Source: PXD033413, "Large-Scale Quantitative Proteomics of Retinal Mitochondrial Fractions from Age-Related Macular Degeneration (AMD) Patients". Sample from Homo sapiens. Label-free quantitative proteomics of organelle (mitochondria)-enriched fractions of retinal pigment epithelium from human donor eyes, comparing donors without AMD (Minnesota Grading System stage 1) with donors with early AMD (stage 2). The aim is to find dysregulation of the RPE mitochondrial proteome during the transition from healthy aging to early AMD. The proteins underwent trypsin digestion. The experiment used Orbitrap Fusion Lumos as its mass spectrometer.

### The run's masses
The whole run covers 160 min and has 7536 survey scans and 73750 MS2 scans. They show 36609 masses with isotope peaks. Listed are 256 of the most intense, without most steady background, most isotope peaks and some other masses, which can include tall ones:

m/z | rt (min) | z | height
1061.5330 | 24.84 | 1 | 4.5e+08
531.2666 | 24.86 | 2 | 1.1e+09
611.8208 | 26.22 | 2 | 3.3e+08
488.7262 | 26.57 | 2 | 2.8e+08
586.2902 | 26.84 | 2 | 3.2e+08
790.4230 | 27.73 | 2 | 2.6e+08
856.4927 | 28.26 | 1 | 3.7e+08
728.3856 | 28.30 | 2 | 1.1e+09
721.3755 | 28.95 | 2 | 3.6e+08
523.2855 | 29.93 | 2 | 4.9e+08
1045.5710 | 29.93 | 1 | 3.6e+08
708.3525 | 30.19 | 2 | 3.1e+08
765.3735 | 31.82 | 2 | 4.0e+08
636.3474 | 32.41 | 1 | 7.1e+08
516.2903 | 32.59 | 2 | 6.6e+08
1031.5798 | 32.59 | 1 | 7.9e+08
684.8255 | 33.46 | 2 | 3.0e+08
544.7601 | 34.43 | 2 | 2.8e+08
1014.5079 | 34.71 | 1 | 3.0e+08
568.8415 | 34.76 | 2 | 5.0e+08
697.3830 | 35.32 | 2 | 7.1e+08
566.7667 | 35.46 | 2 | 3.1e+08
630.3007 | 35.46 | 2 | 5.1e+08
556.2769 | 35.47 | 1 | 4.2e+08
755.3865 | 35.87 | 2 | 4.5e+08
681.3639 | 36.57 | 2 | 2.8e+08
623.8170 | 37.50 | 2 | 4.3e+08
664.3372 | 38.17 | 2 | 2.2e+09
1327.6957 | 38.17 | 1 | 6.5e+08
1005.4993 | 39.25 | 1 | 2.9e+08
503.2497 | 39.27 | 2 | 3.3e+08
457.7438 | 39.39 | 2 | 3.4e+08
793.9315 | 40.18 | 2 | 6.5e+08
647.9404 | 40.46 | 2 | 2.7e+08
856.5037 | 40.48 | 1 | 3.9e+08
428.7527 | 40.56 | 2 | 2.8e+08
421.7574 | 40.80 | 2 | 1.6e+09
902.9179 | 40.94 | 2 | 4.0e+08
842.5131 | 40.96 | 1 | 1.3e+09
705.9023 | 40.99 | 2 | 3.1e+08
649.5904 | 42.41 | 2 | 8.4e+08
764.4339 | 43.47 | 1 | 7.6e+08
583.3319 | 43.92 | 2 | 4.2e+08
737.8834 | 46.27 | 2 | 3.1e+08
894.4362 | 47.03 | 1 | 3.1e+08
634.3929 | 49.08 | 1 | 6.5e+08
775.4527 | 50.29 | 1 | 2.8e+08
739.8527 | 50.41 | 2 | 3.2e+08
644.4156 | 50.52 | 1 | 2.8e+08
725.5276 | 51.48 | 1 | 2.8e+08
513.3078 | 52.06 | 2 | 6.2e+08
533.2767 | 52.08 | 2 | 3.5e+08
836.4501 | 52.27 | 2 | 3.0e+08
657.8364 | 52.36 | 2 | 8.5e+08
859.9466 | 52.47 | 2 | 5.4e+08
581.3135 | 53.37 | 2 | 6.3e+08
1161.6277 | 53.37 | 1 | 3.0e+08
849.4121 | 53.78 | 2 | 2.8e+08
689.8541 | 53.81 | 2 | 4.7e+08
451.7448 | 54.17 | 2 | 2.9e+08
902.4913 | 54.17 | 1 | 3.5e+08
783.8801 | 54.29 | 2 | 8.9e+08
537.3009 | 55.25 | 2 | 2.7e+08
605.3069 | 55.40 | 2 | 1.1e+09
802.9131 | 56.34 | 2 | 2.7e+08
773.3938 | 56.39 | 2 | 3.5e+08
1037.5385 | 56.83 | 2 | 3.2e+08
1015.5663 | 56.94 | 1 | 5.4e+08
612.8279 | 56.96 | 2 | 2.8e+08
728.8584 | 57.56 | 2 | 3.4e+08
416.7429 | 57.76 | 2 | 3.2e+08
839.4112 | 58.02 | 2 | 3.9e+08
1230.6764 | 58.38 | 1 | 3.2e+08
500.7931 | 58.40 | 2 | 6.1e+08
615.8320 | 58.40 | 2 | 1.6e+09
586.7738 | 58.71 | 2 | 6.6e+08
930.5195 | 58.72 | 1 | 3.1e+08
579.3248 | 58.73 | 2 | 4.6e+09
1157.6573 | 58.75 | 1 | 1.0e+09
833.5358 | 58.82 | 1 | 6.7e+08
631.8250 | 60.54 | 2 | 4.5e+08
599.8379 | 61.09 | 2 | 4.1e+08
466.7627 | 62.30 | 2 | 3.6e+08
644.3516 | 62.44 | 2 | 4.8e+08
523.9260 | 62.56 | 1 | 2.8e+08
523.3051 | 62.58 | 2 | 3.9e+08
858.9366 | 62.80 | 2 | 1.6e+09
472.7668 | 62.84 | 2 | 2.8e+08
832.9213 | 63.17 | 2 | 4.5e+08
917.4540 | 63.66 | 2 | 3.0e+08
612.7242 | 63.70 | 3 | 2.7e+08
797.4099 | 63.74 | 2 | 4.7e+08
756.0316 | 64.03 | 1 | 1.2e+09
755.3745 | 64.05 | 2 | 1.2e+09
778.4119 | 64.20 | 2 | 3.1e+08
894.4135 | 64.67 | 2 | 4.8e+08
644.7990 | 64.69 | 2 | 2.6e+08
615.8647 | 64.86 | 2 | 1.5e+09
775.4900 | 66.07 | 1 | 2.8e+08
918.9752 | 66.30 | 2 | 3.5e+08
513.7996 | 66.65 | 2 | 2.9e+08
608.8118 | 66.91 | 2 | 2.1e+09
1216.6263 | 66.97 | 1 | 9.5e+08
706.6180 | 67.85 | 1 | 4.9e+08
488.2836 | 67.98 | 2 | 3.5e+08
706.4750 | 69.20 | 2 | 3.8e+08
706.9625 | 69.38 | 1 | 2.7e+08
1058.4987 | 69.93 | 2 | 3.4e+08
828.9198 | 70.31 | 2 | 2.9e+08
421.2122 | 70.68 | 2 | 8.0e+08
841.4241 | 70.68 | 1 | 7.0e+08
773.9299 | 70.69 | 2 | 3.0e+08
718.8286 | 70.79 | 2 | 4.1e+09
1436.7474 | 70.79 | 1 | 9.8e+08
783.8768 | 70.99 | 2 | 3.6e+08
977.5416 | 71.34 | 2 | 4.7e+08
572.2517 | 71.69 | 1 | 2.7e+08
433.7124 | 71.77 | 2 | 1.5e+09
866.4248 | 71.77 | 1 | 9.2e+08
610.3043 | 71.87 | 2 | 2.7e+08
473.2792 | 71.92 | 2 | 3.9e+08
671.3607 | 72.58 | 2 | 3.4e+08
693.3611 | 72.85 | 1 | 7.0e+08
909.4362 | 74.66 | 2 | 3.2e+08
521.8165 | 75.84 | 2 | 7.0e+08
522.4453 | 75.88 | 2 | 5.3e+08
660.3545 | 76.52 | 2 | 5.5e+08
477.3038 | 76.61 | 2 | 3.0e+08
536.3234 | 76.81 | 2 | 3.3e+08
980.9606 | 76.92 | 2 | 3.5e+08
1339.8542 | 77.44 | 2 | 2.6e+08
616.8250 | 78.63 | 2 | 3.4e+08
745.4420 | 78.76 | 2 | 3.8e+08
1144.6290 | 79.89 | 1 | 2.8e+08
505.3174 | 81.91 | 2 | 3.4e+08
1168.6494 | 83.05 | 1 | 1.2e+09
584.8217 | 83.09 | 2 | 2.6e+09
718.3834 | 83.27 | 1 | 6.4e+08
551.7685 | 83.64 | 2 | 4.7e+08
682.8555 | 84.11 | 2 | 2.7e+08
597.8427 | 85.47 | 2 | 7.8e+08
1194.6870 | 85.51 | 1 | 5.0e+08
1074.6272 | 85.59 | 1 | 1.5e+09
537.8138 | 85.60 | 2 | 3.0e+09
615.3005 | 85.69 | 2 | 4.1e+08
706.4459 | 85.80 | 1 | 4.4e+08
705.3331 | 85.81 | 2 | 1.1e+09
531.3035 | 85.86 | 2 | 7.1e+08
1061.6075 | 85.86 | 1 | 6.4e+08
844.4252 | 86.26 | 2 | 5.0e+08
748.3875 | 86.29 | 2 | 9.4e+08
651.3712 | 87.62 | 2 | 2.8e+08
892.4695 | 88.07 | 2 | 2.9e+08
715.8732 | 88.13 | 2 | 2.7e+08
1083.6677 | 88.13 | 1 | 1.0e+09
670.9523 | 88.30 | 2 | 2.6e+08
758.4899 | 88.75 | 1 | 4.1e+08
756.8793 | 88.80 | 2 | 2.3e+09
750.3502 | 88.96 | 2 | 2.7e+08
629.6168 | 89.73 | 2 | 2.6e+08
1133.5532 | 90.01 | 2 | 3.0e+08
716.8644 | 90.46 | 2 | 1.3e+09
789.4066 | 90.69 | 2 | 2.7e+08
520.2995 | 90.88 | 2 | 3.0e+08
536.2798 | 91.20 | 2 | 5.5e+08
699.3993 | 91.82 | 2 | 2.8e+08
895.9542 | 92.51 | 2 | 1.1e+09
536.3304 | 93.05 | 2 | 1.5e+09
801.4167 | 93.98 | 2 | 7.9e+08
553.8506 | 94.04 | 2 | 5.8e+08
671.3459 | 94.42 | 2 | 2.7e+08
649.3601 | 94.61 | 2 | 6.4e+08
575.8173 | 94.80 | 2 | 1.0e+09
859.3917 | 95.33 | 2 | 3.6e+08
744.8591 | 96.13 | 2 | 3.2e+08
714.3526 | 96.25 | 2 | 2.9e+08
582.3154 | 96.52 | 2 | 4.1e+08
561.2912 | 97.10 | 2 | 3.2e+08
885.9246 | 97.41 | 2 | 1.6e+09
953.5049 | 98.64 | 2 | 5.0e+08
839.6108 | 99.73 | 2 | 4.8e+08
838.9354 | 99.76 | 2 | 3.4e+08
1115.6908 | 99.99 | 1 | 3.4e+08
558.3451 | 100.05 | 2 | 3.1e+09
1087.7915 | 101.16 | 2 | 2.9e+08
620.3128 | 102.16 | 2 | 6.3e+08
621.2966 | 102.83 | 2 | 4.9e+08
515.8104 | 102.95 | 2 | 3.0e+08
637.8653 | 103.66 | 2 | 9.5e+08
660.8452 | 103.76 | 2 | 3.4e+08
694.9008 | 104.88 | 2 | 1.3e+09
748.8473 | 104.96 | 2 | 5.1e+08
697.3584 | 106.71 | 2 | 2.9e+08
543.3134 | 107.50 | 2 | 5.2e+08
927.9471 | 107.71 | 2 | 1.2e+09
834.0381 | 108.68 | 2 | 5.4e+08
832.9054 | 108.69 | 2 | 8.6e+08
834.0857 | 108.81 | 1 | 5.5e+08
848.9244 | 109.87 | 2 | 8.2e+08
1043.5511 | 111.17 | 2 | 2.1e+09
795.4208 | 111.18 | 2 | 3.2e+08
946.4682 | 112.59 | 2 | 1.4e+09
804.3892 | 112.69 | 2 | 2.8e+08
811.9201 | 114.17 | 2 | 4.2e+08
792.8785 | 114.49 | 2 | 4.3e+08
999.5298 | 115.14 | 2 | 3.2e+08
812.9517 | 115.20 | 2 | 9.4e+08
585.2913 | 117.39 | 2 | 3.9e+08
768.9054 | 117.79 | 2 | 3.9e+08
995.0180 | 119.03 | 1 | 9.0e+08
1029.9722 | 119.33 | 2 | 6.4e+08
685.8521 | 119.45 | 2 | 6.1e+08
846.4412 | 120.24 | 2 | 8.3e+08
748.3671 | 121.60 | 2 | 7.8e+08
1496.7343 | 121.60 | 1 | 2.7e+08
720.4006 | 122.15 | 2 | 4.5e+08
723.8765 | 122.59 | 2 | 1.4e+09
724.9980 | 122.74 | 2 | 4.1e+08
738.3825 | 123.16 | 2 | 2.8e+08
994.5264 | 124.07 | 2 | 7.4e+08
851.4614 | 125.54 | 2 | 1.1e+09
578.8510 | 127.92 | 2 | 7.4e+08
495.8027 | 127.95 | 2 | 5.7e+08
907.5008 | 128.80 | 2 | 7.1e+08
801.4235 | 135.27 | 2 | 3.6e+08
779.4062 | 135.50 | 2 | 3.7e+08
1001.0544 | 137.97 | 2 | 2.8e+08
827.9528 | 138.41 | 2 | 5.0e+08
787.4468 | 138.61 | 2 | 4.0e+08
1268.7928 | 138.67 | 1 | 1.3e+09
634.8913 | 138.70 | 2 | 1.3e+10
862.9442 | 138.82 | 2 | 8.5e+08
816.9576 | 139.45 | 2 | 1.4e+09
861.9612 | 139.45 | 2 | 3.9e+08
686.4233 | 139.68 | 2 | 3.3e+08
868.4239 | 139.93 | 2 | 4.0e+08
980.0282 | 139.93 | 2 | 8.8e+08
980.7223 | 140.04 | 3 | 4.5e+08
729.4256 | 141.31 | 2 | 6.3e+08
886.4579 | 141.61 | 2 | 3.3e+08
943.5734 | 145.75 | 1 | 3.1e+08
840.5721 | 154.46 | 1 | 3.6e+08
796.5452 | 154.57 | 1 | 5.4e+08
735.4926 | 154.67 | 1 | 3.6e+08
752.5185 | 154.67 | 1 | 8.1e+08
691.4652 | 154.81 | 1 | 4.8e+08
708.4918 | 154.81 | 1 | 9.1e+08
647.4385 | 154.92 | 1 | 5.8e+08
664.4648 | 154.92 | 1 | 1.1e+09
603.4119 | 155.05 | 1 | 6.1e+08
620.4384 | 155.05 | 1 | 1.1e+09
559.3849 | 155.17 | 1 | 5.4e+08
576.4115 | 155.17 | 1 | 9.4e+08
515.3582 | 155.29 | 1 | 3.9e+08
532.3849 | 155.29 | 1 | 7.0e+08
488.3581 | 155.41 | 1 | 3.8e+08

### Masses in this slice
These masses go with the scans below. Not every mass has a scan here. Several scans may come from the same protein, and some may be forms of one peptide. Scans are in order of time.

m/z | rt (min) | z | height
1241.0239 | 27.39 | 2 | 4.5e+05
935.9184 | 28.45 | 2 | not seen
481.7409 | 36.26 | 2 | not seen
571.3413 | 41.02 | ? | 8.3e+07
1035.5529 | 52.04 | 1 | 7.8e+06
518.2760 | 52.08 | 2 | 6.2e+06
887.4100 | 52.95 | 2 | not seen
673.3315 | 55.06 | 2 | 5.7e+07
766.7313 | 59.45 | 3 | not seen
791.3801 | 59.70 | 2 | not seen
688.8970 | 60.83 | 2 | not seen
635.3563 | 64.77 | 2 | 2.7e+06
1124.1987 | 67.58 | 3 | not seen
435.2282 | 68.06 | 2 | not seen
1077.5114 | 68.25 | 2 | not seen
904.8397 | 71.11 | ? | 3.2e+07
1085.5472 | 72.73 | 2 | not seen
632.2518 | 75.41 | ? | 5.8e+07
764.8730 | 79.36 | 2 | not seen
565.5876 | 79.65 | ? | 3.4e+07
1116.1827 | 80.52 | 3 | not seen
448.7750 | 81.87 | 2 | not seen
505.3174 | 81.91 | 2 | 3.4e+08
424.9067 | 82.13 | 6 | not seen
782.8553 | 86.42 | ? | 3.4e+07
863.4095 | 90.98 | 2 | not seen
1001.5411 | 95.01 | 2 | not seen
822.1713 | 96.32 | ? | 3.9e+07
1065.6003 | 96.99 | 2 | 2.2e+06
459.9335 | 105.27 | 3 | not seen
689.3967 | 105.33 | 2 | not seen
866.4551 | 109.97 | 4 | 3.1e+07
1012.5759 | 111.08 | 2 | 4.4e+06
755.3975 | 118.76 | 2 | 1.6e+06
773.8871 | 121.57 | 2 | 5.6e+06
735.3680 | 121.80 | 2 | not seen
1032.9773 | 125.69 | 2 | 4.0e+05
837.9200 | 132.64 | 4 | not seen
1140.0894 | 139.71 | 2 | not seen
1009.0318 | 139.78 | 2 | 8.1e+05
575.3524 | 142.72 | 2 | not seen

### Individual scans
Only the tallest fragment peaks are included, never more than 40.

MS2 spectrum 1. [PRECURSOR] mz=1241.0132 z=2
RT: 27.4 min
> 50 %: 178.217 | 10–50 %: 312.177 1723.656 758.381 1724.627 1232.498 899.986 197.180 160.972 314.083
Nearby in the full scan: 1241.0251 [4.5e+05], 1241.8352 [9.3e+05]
Hits: {"DKTLYHPVSGSC[Carbamidomethyl]MDC[Carbamidomethyl]SESDHR": "60%"}
From: Polypeptide N-acetylgalactosaminyltransferase 10 (GALNT10, Q86SR1), if the peptide is right
Assignments:
y2: 312.177
b6: 758.381
precursor-NH3++: 1232.498
y15: 1723.656

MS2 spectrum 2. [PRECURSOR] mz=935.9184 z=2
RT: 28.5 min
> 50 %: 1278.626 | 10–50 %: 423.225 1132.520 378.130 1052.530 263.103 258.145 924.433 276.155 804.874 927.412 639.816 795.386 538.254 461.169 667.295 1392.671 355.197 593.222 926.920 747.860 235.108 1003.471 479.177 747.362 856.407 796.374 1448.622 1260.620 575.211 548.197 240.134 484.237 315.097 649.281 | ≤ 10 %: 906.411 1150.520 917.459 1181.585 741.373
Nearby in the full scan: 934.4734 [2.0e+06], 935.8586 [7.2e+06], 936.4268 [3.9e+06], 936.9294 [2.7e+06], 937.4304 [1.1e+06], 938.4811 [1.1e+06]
Hits: {"FDDTNPEKEKEDFEK": "99%"}
From: Bifunctional glutamate/proline--tRNA ligase (EPRS1, P07814)
Assignments:
a2: 235.108
y2-H2O: 258.145
b2: 263.103
y2: 276.155
int PEK: 355.197
b3: 378.130
y3: 423.225
b4-H2O: 461.169
b4: 479.177
y4: 538.254
b5-H2O: 575.211
b5: 593.222
y10++: 639.816
y5-H2O: 649.281
y5: 667.295
y12++: 747.362
y12++ iso1: 747.860
y6: 795.386
y13++: 804.874
y7: 924.433
precursor-H2O++: 926.920
precursor-NH3++: 927.412
y8: 1052.530
y10-H2O: 1260.620
y10: 1278.626
y11: 1392.671
b12: 1448.622

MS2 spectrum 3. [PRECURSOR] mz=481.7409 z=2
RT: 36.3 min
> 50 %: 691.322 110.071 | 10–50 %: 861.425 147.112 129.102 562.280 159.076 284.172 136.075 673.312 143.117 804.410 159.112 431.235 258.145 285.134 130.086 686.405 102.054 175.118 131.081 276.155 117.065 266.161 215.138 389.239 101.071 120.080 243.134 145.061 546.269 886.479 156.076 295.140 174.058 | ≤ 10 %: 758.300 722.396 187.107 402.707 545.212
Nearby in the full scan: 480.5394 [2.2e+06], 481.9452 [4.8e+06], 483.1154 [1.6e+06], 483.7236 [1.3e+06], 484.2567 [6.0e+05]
Hits: {"TGLFEHMK": "90%", "TGLFEMHK": "5%"}
Two adjacent residues could be the other way round.
From: a variant or close relative of Trafficking protein particle complex subunit 14 (TRAPPC14, Q8WVR3)
Assignments (first sequence):
immonium E: 102.054
immonium H: 110.071
immonium F: 120.080
y1-H2O: 129.102
y1-NH3: 130.086
a2: 131.081
y1: 147.112
b2: 159.076
y6++: 402.707
y5-H2O: 673.312
y5: 691.322
y6: 804.410
y7: 861.425

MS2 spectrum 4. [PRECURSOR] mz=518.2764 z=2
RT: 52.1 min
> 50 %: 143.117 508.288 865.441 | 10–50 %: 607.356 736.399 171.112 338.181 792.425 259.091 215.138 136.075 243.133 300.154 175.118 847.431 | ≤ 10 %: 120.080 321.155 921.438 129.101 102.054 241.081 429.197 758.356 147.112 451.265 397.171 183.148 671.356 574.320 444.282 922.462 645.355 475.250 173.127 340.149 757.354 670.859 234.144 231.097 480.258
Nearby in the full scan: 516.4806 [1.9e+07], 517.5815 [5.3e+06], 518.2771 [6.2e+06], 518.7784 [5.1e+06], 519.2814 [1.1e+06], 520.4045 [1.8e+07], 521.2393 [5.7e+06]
Hits: {"GIEEVGIYR": "99%"}
From: Active breakpoint cluster region-related protein (ABR, Q12979)
Assignments:
immonium E: 102.054
immonium Y: 136.075
a2: 143.117
b2: 171.112
y1: 175.118
int IE-CO: 215.138
int EE-CO: 231.097
int EE-H2O: 241.081
int IE: 243.133
int EE: 259.091
b3: 300.154
y2-NH3: 321.155
y2: 338.181
b4: 429.197
y3: 451.265
y4: 508.288
y5: 607.356
y6: 736.399
y7-H2O: 847.431
y7: 865.441

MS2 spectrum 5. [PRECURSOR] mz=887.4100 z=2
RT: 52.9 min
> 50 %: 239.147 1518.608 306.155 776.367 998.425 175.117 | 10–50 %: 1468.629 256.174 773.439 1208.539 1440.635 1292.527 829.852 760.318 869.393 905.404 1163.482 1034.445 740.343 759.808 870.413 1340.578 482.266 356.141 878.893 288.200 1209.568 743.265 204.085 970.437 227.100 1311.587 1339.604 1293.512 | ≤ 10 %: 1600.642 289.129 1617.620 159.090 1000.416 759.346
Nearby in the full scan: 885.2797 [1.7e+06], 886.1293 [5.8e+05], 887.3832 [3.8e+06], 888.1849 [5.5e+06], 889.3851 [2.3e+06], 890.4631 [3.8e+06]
Hits: {"VRPEEEEEPLMEMR": "99%"}
From: GPI ethanolamine phosphate transferase 3, catalytic subunit (PIGO, Q8TEQ8)
Assignments:
y1: 175.117
int PE: 227.100
b2-NH3: 239.147
b2: 256.174
y2-NH3: 289.129
y2: 306.155
int PEE: 356.141
b4: 482.266
b6: 740.343
int PEEEEE: 743.265
y6-NH3: 759.346
y12++: 759.808
y6: 776.367
b7: 869.393
precursor-NH3++: 878.893
y7: 905.404
a8: 970.437
b8: 998.425
y8: 1034.445
y9: 1163.482
y10: 1292.527
b11: 1339.604
b12: 1468.629
y12: 1518.608

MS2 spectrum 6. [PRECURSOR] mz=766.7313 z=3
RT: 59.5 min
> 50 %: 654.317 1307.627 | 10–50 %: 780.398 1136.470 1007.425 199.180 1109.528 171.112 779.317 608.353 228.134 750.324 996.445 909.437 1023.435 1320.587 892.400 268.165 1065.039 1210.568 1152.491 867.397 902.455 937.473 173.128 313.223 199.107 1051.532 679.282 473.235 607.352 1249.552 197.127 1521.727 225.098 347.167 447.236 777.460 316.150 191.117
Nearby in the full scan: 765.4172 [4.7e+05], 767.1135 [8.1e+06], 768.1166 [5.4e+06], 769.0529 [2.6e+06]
Hits: {"AVGLISHVLEQNQEGDAAYRK": "90%"}
From: Methylglutaconyl-CoA hydratase, mitochondrial (AUH, Q13825)
Assignments:
b2: 171.112
b3: 228.134
y5: 608.353
b8: 777.460
y7: 780.398
y8: 909.437
y13: 1521.727

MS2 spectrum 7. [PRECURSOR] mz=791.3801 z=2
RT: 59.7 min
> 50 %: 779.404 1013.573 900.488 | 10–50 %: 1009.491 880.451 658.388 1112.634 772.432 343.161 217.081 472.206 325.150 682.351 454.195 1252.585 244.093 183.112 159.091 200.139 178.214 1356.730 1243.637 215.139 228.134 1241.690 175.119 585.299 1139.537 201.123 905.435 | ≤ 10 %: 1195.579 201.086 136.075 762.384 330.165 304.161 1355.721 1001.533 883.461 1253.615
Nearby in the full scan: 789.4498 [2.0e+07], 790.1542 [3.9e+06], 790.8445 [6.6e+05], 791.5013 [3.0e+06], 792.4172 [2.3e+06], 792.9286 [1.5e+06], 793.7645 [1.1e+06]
Hits: {"SEIGWETPPPESPR": "99%"}
From: Beta-1-syntrophin (SNTB1, Q13884)
Assignments:
immonium W: 159.091
y1: 175.119
b2: 217.081
b3: 330.165
y5: 585.299
y6: 682.351
y7-NH3: 762.384
y7: 779.404
y8: 880.451
y9: 1009.491
y10: 1195.579
y11: 1252.585

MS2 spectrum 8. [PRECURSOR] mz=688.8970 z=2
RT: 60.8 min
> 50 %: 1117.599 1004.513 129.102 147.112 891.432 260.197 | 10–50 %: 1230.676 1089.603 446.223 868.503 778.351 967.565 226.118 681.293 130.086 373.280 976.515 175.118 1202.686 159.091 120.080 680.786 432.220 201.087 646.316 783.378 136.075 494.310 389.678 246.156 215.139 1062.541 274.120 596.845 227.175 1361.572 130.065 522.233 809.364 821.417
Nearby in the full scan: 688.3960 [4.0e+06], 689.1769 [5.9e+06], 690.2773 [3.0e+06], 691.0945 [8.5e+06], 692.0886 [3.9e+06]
Hits: {"SYRDQQLLLLK": "99%"}
From: Acyl-CoA:lysophosphatidylglycerol acyltransferase 1 (LPGAT1, Q92604)
Assignments:
y1-H2O: 129.102
y1-NH3: 130.086
immonium Y: 136.075
y1: 147.112
int LL: 227.175
y2: 260.197
y3: 373.280
b6++: 389.678
b7++: 446.223
b4: 522.233
b6: 778.351
b7: 891.432
a8: 976.515
b8: 1004.513
a9: 1089.603
b9: 1117.599
a10: 1202.686
b10: 1230.676

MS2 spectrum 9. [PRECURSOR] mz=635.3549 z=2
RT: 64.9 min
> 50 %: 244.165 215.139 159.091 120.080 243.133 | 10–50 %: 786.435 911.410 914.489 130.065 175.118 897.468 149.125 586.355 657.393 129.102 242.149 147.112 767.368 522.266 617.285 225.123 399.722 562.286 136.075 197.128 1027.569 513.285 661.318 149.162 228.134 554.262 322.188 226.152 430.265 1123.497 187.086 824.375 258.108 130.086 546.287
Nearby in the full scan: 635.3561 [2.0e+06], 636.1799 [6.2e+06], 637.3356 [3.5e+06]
Hits: {"ELLQEAGVSVPK": "99%"}
From: Succinate--CoA ligase [ADP-forming] subunit beta, mitochondrial (SUCLA2, Q9P2R7)
Assignments:
y1-H2O: 129.102
y1-NH3: 130.086
y1: 147.112
int VP: 197.128
a2: 215.139
b2-H2O: 225.123
y2-H2O: 226.152
int AGV: 228.134
int LQ: 242.149
b2: 243.133
y2: 244.165
int QE: 258.108
y4: 430.265
y6: 586.355
y7: 657.393
y8: 786.435
y9-NH3: 897.468
y9: 914.489
y10: 1027.569

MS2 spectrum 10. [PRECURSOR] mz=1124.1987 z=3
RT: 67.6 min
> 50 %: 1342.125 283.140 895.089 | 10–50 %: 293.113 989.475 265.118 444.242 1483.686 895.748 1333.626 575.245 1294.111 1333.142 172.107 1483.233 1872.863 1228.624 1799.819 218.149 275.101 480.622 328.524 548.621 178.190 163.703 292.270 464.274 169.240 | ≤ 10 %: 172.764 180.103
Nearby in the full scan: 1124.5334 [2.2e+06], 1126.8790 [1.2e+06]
Hits: {"EYIPGQPPLSQSSDSSPTRN[Deamidated]SEPAGLETPEAK": "45%", "EYIPGQPPLSQ[Deamidated]SSDSSPTRNSEPAGLETPEAK": "10%"}
Localization is not certain.
From: Bifunctional glutamate/proline--tRNA ligase (EPRS1, P07814), if the peptide is right
Assignments (first sequence):
y2: 218.149
a2: 265.118
b2-H2O: 275.101
int PGQ: 283.140
b2: 293.113
y4: 444.242
y12: 1228.624
y26-H2O++: 1333.142
y26-NH3++: 1333.626
y26++: 1342.125
y29++: 1483.233

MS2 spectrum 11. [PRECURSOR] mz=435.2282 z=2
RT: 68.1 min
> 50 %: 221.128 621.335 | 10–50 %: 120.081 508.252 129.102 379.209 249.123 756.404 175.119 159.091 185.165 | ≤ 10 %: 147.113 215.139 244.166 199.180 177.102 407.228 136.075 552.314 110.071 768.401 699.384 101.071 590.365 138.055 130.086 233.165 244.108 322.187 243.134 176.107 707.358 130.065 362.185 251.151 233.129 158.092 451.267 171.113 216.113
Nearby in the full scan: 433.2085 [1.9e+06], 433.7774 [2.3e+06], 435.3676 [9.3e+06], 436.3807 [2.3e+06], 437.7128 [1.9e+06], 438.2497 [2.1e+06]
Hits: {"TFLEGFR": "99%"}
From: Brefeldin A-inhibited guanine nucleotide-exchange protein 2 (ARFGEF2, Q9Y6D5)
Assignments:
immonium F: 120.081
y1-NH3: 158.092
y1: 175.119
int LE-CO: 215.139
a2: 221.128
int LE: 243.134
b2: 249.123
y2: 322.187
y3-NH3: 362.185
y3: 379.209
y4: 508.252
y5: 621.335
y6: 768.401

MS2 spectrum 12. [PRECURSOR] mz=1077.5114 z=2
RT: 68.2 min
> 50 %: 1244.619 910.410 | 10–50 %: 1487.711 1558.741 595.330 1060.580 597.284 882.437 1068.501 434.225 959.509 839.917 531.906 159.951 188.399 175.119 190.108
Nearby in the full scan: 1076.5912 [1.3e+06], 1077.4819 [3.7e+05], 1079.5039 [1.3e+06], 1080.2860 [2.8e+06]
Hits: {"GGSGLSHAGWPGSTPSVSDLER": "60%"}
From: TANK-binding kinase 1-binding protein 1 (TBKBP1, A7MCY6), if the peptide is right
Assignments:
y1: 175.119
b10: 910.410
precursor-H2O++: 1068.501
y12: 1244.619
y14: 1487.711
y15: 1558.741

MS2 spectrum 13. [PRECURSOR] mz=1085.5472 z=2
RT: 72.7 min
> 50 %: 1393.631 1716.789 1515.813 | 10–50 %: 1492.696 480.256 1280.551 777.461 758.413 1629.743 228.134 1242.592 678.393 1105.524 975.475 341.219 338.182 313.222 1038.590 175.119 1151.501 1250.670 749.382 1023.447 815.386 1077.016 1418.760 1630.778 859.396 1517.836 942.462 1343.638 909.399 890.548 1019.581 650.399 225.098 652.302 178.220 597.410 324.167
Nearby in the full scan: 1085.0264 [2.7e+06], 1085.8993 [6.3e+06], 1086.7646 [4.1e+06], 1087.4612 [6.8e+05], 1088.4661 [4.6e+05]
Relative to scan 6, the neutral mass is about 128.09 Da lighter. The peaks in common include that scan's b3 and b8. Moved by the same mass: that scan's y5 to 480.256 (y4 here), y7 to 652.302 (y6 here), y13 to 1393.631 (y12 here).
Hits: {"AVGLISHVLEQNQEGDAAYR": "99%"}
From: Methylglutaconyl-CoA hydratase, mitochondrial (AUH, Q13825)
Assignments:
y1: 175.119
int SH: 225.098
b3: 228.134
a4: 313.222
int SHV: 324.167
y2: 338.182
b4: 341.219
y4: 480.256
a7: 650.399
y6: 652.302
b7: 678.393
b8: 777.461
y14++: 815.386
b9: 890.548
y8: 909.399
b10: 1019.581
y9: 1023.447
precursor-NH3++: 1077.016
y10: 1151.501
y11: 1280.551
y12: 1393.631
y13: 1492.696
y14: 1629.743
y15: 1716.789
Probably co-isolated: GSSC[Carbamidomethyl]FEC[Carbamidomethyl]THYQSFLEYR, charge 2, m/z 1085.95; its peaks: y7 942.462, y8 1105.524, y9 1242.592, y10 1343.638

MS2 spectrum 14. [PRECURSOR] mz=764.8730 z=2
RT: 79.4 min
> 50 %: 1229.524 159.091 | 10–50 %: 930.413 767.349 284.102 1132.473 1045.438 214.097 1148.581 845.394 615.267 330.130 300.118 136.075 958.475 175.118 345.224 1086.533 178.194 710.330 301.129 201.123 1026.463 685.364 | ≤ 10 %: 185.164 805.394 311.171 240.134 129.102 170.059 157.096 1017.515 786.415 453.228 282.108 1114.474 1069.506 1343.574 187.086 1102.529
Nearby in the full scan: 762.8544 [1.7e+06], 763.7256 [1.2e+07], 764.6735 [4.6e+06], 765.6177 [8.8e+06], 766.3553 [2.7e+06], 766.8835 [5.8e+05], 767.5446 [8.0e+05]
Hits: {"DDVIQIC[Carbamidomethyl]GPADGIR": "99%"}
From: Alpha-globin transcription factor CP2 (TFCP2, Q12800)
Assignments:
y1: 175.118
b3: 330.130
y3: 345.224
y7: 685.364
y8: 845.394
y9: 958.475
b10: 1069.506
y10: 1086.533
Probably co-isolated: WNPSDYGGAEFMR, charge 2, m/z 765.33; its peaks: b2 301.129, y3 453.228, y6 710.330, y7 767.349, y8 930.413, y9 1045.438, y10 1132.473, y11 1229.524, y12 1343.574

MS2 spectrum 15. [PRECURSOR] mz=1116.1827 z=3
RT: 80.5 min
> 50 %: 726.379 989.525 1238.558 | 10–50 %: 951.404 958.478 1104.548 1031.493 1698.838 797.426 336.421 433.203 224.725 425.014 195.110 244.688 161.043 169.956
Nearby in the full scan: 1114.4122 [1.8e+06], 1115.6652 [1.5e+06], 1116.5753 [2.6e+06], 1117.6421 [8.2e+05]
Hits: {"RC[Carbamidomethyl]SVTSMESTVSSGTQTTVQDDPEQFEVIK": "60%"}
From: Brefeldin A-inhibited guanine nucleotide-exchange protein 2 (ARFGEF2, Q9Y6D5), if the peptide is right
Assignments:
b8: 951.404
y8: 989.525
y9: 1104.548
b11: 1238.558

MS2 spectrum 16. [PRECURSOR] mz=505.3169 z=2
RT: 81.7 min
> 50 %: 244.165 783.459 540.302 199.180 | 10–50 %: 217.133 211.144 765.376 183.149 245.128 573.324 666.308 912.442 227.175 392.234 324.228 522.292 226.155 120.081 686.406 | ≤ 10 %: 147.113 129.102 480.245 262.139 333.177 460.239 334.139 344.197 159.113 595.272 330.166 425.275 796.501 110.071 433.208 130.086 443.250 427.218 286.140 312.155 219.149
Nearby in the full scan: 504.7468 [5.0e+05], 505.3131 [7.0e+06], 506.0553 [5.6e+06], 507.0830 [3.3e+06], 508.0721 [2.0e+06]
Hits: {"IIPLLTDPK": "99%"}
From: Epoxide hydrolase 1 (EPHX1, P07099)
Assignments:
y1-H2O: 129.102
y1-NH3: 130.086
y1: 147.113
int IP-CO: 183.149
a2: 199.180
int IP: 211.144
y2-H2O: 226.155
b2: 227.175
y2: 244.165
int LTD-H2O: 312.155
b3: 324.228
int LTD: 330.166
y7++: 392.234
int PLLT: 425.275
int LTDP: 427.218
int LLTD: 443.250
y4: 460.239
int PLLTD: 540.302
y5: 573.324
y6: 686.406
y7: 783.459

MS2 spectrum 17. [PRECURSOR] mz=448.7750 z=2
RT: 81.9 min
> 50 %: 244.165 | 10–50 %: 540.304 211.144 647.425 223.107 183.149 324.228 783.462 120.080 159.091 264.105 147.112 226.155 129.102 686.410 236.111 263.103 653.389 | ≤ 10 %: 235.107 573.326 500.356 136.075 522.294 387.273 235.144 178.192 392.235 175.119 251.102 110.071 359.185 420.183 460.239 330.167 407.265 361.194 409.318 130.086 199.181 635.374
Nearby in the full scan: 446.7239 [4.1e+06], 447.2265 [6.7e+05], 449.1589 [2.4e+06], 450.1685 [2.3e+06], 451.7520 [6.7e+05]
Relative to scan 16, the neutral mass is about 113.08 Da lighter. The peaks in common include that scan's y1, y2, y4, y5, y6, y7 and y7++. Moved by the same mass: scan 16's b3 to 211.144 (b2 here).
Hits: {"IPLLTDPK": "99%"}
From: Epoxide hydrolase 1 (EPHX1, P07099)
Assignments:
y1-H2O: 129.102
y1-NH3: 130.086
y1: 147.112
a2: 183.149
b2: 211.144
y2-H2O: 226.155
y2: 244.165
b3: 324.228
int LTD: 330.167
y7++: 392.235
y4: 460.239
int PLLTD: 540.304
y5: 573.326
b6-H2O: 635.374
b6: 653.389
y6: 686.410
y7: 783.462

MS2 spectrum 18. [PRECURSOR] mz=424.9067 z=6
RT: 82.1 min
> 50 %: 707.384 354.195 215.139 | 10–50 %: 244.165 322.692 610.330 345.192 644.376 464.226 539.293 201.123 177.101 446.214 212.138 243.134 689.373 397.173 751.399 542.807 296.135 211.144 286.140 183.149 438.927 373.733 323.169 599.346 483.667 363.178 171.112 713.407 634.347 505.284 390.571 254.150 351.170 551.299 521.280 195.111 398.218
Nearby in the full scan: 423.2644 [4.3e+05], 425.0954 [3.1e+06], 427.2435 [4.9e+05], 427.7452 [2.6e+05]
Hits: {"IEGLDIHFIHVKPPQLPAGHTPK": "60%"}
From: Epoxide hydrolase 1 (EPHX1, P07099), if the peptide is right
Assignments:
int GL: 171.112
int LP-CO: 183.149
int PP: 195.111
int LP: 211.144
a2: 215.139
b2: 243.134
y2: 244.165
int GLD: 286.140
int GHT: 296.135
int PPQ: 323.169
y7-H2O++: 345.192
y7++: 354.195
int PAGH: 363.178
int IHF: 398.218
int PAGHT: 464.226
y5-H2O: 521.280
y5: 539.293
y6: 610.330
y7-H2O: 689.373
y7: 707.384

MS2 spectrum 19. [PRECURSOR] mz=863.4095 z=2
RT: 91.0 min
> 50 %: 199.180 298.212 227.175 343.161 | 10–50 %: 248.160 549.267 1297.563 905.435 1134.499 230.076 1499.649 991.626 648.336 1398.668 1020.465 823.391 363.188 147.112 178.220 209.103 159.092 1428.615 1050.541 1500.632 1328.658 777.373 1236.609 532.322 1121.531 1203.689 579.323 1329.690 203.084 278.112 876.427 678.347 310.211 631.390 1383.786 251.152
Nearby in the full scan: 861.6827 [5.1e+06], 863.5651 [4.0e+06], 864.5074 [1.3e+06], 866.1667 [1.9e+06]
Hits: {"LIAMYNDGAEVWDTK": "99%"}
From: WD repeat-containing protein 11 (WDR11, Q9BZH6)
Assignments:
y1: 147.112
immonium W: 159.092
a2: 199.180
int AM: 203.084
b2: 227.175
int ND: 230.076
y2: 248.160
int YN: 278.112
b3: 298.212
y3: 363.188
y4: 549.267
y5: 648.336
y6: 777.373
y8: 905.435
y9: 1020.465
y10: 1134.499
y11: 1297.563
y12: 1428.615
y13: 1499.649

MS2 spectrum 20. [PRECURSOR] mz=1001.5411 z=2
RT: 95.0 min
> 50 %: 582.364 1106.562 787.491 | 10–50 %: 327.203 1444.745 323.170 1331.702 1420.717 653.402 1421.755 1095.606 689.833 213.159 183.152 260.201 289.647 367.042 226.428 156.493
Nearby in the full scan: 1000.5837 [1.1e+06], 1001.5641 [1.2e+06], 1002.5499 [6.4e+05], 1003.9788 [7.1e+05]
Hits: {"VINIC[Carbamidomethyl]AHVLDDVAPGPAIK": "90%"}
From: Huntingtin (HTT, P42858)
Assignments:
b2: 213.159
y2: 260.201
int APGP: 323.170
b3: 327.203
y6: 582.364
y7: 653.402
y11: 1095.606
b12-H2O: 1331.702
b13: 1420.717

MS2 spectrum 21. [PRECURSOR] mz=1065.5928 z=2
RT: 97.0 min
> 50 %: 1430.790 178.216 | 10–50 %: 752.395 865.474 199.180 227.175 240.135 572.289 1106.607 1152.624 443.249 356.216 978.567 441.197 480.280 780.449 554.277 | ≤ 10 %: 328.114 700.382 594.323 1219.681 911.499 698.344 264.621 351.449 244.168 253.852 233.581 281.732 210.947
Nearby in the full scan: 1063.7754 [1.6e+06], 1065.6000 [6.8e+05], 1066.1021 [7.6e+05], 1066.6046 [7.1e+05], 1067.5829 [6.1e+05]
Hits: {"LLESEKPNLQILGTNSFVK": "99%"}
From: Protein EFR3 homolog B (EFR3B, Q9Y2G0)
Assignments:
a2: 199.180
b2: 227.175
b3: 356.216
b4: 443.249
y4: 480.280
b5-H2O: 554.277
b5: 572.289
y5: 594.323
b6: 700.382
y7: 752.395
y8: 865.474
y9: 978.567
y10: 1106.607
b10: 1152.624
y13: 1430.790

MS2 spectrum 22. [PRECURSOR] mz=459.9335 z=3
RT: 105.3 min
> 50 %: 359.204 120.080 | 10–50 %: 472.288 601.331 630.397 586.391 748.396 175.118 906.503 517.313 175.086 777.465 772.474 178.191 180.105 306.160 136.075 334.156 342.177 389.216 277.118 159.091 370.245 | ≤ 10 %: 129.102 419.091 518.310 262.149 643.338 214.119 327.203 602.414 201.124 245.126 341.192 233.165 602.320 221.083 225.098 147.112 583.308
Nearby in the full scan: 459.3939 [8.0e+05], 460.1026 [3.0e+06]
Hits: {"KLQFLFELPSR": "99%"}
From: Vacuolar protein sorting-associated protein 51 homolog (VPS51, Q9UID3)
Assignments:
immonium F: 120.080
y1: 175.118
y3++: 180.105
y2-NH3: 245.126
y2: 262.149
int FE: 277.118
y3-H2O: 341.192
y3-NH3: 342.177
y3: 359.204
b3: 370.245
int LQF: 389.216
y4: 472.288
b4: 517.313
y5: 601.331
b5: 630.397
y6: 748.396
b6: 777.465
b7: 906.503

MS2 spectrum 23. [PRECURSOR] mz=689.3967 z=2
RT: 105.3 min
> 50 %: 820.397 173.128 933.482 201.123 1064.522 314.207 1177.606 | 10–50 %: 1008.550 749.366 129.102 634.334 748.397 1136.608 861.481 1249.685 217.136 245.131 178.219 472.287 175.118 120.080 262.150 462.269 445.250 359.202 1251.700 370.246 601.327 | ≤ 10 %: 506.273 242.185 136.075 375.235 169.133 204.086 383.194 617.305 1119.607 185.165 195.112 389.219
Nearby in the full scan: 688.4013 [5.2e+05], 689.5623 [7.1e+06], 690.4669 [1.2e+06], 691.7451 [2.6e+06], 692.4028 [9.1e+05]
Same neutral mass as scan 22, in a different charge state and at about the same time. The peaks in common include that scan's b3, y1, y2, y3, y4, y5 and y6.
Hits: {"KLQFLFELPSR": "99%"}
From: Vacuolar protein sorting-associated protein 51 homolog (VPS51, Q9UID3)
Assignments:
immonium F: 120.080
y1: 175.118
b2: 242.185
y2: 262.150
y3: 359.202
b3: 370.246
int LQF: 389.219
y4: 472.287
y5: 601.327
y6: 748.397
y7: 861.481
y8: 1008.550
y9: 1136.608
y10: 1249.685
Probably co-isolated: TVLMLADQMISR, charge 2, m/z 689.36; its peaks: b2 201.123, b3 314.207, y3 375.235, b4 445.250, y4 506.273, y5 634.334, y7 820.397, y8 933.482, y9 1064.522, y10 1177.606

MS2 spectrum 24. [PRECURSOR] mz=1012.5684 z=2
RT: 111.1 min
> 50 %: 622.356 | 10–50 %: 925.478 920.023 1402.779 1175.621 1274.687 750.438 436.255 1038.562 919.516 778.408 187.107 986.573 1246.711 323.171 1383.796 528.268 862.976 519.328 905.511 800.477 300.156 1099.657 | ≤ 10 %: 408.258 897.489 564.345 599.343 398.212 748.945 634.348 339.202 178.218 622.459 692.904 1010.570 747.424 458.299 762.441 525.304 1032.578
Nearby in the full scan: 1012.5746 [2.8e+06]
Hits: {"IEGLDIHFIHVKPPQLPA": "99%"}
From: Epoxide hydrolase 1 (EPHX1, P07099)
Assignments:
y2: 187.107
b3: 300.156
int PPQ: 323.171
int PQL: 339.202
int PPQL: 436.255
y5: 525.304
b5: 528.268
y6: 622.356
y13++: 748.945
y7: 750.438
b7: 778.408
b15++: 862.976
b16++: 919.516
b16++ iso1: 920.023
b8: 925.478
y9: 986.573
a9: 1010.570
b9: 1038.562
y10: 1099.657
b10: 1175.621
y11: 1246.711
b11: 1274.687
y12: 1383.796
b12: 1402.779

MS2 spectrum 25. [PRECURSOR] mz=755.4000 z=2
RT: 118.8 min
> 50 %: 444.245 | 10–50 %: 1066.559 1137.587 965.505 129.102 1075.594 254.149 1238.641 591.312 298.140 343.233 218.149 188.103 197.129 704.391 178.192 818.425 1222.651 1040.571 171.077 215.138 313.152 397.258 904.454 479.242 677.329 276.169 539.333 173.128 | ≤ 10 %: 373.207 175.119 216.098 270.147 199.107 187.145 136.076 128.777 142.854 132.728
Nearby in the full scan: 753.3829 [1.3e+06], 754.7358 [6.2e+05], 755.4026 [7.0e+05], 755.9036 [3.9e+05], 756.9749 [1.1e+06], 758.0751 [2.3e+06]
Hits: {"ASLTATFNLFPEAK": "99%"}
From: Protein O-linked-mannose beta-1,2-N-acetylglucosaminyltransferase 1 (POMGNT1, Q8WZA1)
Assignments:
y1-H2O: 129.102
int LT-CO: 187.145
int LT-H2O: 197.129
int LT: 215.138
y2: 218.149
b3-H2O: 254.149
int PEA: 298.140
b4: 373.207
b5: 444.245
y5: 591.312
y6: 704.391
y7: 818.425
y8: 965.505
b10: 1066.559
y10: 1137.587
y11: 1238.641

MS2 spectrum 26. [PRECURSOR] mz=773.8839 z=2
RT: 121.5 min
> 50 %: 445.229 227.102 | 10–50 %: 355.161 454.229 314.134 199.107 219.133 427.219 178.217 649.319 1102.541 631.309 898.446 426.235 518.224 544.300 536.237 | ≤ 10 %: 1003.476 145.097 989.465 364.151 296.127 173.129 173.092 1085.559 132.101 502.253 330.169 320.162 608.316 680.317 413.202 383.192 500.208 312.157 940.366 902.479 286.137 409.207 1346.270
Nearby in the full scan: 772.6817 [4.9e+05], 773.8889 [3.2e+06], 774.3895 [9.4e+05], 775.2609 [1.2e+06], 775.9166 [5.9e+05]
Hits: {"TAFTDLPEQVPESI": "99%"}
From: Beta-1-syntrophin (SNTB1, Q13884)
Assignments:
y1: 132.101
a2: 145.097
b2: 173.092
int PE-CO: 199.107
y2: 219.133
int PE: 227.102
int PES: 314.134
b3: 320.162
y3-H2O: 330.169
int PEQ: 355.161
int FTD: 364.151
int VPES: 413.202
y4-H2O: 427.219
y4: 445.229
int PEQV: 454.229
b5-H2O: 518.224
b5: 536.237
y5: 544.300
b6-H2O: 631.309
b6: 649.319
y8: 898.446
b9: 1003.476
b10: 1102.541

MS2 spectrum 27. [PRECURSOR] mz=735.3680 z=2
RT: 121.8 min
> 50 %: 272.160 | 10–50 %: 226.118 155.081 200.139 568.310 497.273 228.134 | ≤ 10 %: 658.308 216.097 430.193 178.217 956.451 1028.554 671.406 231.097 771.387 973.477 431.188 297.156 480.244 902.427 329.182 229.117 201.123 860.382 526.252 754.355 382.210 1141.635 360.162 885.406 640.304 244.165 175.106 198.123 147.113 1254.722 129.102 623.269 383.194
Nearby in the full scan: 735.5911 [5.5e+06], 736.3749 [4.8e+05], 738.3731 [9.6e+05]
Hits: {"NLSDIDLMAPQPGV": "99%"}
From: Mitochondrial import receptor subunit TOM6 homolog (TOMM6, Q96B49)
Assignments:
int PG: 155.081
y2: 175.106
int PQ-CO: 198.123
a2: 200.139
int LS: 201.123
int PQ: 226.118
b2: 228.134
int DI: 229.117
y3: 272.160
b3-H2O: 297.156
y4-H2O: 382.210
y4-NH3: 383.194
b4: 430.193
y5-NH3: 480.244
y5: 497.273
b5-NH3: 526.252
y6: 568.310
b6: 658.308
b7-NH3: 754.355
b7: 771.387
b8-NH3: 885.406
b8: 902.427

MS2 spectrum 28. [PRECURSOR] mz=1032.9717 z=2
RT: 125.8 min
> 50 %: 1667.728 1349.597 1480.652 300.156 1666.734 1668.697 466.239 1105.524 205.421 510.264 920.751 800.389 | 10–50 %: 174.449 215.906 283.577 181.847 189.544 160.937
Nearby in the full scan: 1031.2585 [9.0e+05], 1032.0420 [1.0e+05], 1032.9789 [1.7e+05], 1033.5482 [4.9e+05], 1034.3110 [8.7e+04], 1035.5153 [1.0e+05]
Hits: {"VAEVWMDEYAEYIYQR": "90%"}
From: Polypeptide N-acetylgalactosaminyltransferase 10 (GALNT10, Q86SR1)
Assignments:
b3: 300.156
y3: 466.239
y8: 1105.524
y10: 1349.597
y11: 1480.652
y12: 1666.734
y12 iso1: 1667.728

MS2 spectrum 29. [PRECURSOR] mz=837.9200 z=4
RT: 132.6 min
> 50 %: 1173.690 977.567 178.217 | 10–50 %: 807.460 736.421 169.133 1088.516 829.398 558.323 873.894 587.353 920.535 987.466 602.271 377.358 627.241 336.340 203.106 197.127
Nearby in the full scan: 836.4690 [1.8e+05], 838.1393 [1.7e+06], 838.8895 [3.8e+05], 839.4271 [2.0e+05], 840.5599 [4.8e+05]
Hits: {"GYMHIQC[Carbamidomethyl]TKPDTVGSALNDSPVGLAAYILEK": "90%"}
From: Epoxide hydrolase 1 (EPHX1, P07099)
Assignments:
int PV-CO: 169.133
int PV: 197.127
y11++: 587.353
b5: 602.271
y6: 736.421
y7: 807.460
b16++: 873.894
y8: 920.535
y9: 977.567
b18++: 987.466
y11: 1173.690

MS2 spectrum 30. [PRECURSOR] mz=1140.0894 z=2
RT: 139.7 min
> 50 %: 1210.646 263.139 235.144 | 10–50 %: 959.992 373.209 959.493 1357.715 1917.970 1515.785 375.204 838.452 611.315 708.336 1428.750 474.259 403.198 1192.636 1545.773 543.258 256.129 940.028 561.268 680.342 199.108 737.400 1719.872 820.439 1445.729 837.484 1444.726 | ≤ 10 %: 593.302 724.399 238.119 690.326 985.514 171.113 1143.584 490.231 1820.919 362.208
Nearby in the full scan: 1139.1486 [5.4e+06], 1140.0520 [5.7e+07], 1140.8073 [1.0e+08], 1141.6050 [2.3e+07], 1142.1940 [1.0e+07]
Hits: {"VYVPTGFSAFPFELLHTPEK": "99%"}
From: Epoxide hydrolase 1 (EPHX1, P07099)
Assignments:
int PT-CO: 171.113
int PT: 199.108
a2: 235.144
int PTG-H2O: 238.119
int PTG: 256.129
b2: 263.139
b3: 362.208
y3: 373.209
int PTGF: 403.198
y4: 474.259
int PTGFS: 490.231
int PTGFSA: 561.268
y5-H2O: 593.302
y5: 611.315
y6: 724.399
int PFELLH: 737.400
y7: 837.484
y17++: 959.493
y17++ iso1: 959.992
y10-H2O: 1192.636
y10: 1210.646
y11: 1357.715
y12: 1428.750
y13: 1515.785
y15: 1719.872
y16: 1820.919
y17: 1917.970

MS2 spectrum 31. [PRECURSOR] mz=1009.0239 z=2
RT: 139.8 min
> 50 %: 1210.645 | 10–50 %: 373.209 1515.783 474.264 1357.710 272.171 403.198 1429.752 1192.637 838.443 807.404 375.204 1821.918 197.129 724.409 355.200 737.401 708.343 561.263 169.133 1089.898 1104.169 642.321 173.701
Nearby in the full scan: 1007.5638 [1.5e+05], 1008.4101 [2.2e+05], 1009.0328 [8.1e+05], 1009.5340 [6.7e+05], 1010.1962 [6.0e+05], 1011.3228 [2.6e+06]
Against scan 30, the neutral mass is about 262.13 Da lighter. The peaks in common include scan 30's y3, y4, y6, y10, y11 and y13.
Hits: {"VPTGFSAFPFELLHTPEK": "90%"}
From: Epoxide hydrolase 1 (EPHX1, P07099)
Assignments:
a2: 169.133
b2: 197.129
b4: 355.200
y3: 373.209
int PTGF: 403.198
y4: 474.264
int PTGFSA: 561.263
b7-H2O: 642.321
y6: 724.409
int PFELLH: 737.401
b8: 807.404
y10-H2O: 1192.637
y10: 1210.645
y11: 1357.710
y13: 1515.783

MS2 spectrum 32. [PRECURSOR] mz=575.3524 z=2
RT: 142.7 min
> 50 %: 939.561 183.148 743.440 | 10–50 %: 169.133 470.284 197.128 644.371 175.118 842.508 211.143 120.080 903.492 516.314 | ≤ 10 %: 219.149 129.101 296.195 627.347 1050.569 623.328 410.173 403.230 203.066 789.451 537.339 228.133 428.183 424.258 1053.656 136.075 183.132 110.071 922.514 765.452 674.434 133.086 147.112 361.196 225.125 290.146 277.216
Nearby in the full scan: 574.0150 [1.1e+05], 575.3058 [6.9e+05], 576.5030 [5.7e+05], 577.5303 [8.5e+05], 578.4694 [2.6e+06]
Hits: {"PLPVVQLLDR": "99%"}
From: All-trans-retinol 13,14-reductase (RETSAT, Q6NUM9)
Assignments:
int PV-CO: 169.133
y1: 175.118
a2: 183.148
int PV: 197.128
b2: 211.143
int VQ: 228.133
y2: 290.146
int PVV: 296.195
y3: 403.230
y8++: 470.284
y4: 516.314
int PVVQL: 537.339
y5-NH3: 627.347
y5: 644.371
y6: 743.440
y7: 842.508
y8: 939.561

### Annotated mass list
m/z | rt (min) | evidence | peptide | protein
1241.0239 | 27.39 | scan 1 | DKTLYHPVSGSC[Carbamidomethyl]MDC[Carbamidomethyl]SESDHR (uncertain) | GALNT10, if the peptide is right
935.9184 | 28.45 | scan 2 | FDDTNPEKEKEDFEK | EPRS1
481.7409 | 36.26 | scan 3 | TGLFEHMK | a variant or close relative of TRAPPC14
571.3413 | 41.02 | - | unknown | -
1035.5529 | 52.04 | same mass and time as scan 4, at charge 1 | GIEEVGIYR | ABR
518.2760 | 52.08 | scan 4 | GIEEVGIYR | ABR
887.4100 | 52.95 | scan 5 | VRPEEEEEPLMEMR | PIGO
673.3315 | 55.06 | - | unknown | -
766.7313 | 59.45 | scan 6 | AVGLISHVLEQNQEGDAAYRK | AUH
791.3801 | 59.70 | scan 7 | SEIGWETPPPESPR | SNTB1
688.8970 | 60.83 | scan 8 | SYRDQQLLLLK | LPGAT1
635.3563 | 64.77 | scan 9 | ELLQEAGVSVPK | SUCLA2
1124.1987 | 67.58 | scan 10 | EYIPGQPPLSQSSDSSPTRN[Deamidated]SEPAGLETPEAK (only a guess) | EPRS1, if the peptide is right
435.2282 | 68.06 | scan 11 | TFLEGFR | ARFGEF2
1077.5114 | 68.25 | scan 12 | GGSGLSHAGWPGSTPSVSDLER (uncertain) | TBKBP1, if the peptide is right
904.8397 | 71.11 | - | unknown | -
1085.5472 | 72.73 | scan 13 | AVGLISHVLEQNQEGDAAYR | AUH
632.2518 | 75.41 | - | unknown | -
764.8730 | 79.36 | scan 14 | DDVIQIC[Carbamidomethyl]GPADGIR | TFCP2
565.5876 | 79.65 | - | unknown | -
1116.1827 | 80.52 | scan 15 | RC[Carbamidomethyl]SVTSMESTVSSGTQTTVQDDPEQFEVIK (uncertain) | ARFGEF2, if the peptide is right
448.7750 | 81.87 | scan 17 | IPLLTDPK | EPHX1
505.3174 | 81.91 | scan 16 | IIPLLTDPK | EPHX1
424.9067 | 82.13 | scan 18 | IEGLDIHFIHVKPPQLPAGHTPK (uncertain) | EPHX1, if the peptide is right
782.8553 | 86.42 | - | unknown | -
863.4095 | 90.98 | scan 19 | LIAMYNDGAEVWDTK | WDR11
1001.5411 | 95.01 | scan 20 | VINIC[Carbamidomethyl]AHVLDDVAPGPAIK | HTT
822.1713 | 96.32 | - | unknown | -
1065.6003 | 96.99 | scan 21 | LLESEKPNLQILGTNSFVK | EFR3B
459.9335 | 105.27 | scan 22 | KLQFLFELPSR | VPS51
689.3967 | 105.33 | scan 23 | KLQFLFELPSR | VPS51
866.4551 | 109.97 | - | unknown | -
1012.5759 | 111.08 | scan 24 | IEGLDIHFIHVKPPQLPA | EPHX1
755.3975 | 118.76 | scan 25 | ASLTATFNLFPEAK | POMGNT1
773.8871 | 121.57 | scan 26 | TAFTDLPEQVPESI | SNTB1
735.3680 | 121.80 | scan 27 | NLSDIDLMAPQPGV | TOMM6
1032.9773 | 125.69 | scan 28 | VAEVWMDEYAEYIYQR | GALNT10
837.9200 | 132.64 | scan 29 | GYMHIQC[Carbamidomethyl]TKPDTVGSALNDSPVGLAAYILEK | EPHX1
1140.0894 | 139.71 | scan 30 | VYVPTGFSAFPFELLHTPEK | EPHX1
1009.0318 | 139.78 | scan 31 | VPTGFSAFPFELLHTPEK | EPHX1
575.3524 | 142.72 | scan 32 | PLPVVQLLDR | RETSAT

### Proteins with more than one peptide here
- Scans 6 and 13: 2 peptides of Methylglutaconyl-CoA hydratase, mitochondrial (AUH, Q13825). These scans cover residues 250-270 of its 339 residues.
- Scans 7 and 26: 2 peptides of Beta-1-syntrophin (SNTB1, Q13884). These scans cover residues 93-106 and 208-221 of its 538 residues.
- Scans 16, 17, 24, 29, 30 and 31: 6 peptides of Epoxide hydrolase 1 (EPHX1, P07099). These scans cover residues 120-137, 160-168, 298-328 and 392-411 of its 455 residues. Scan 18 may belong here too.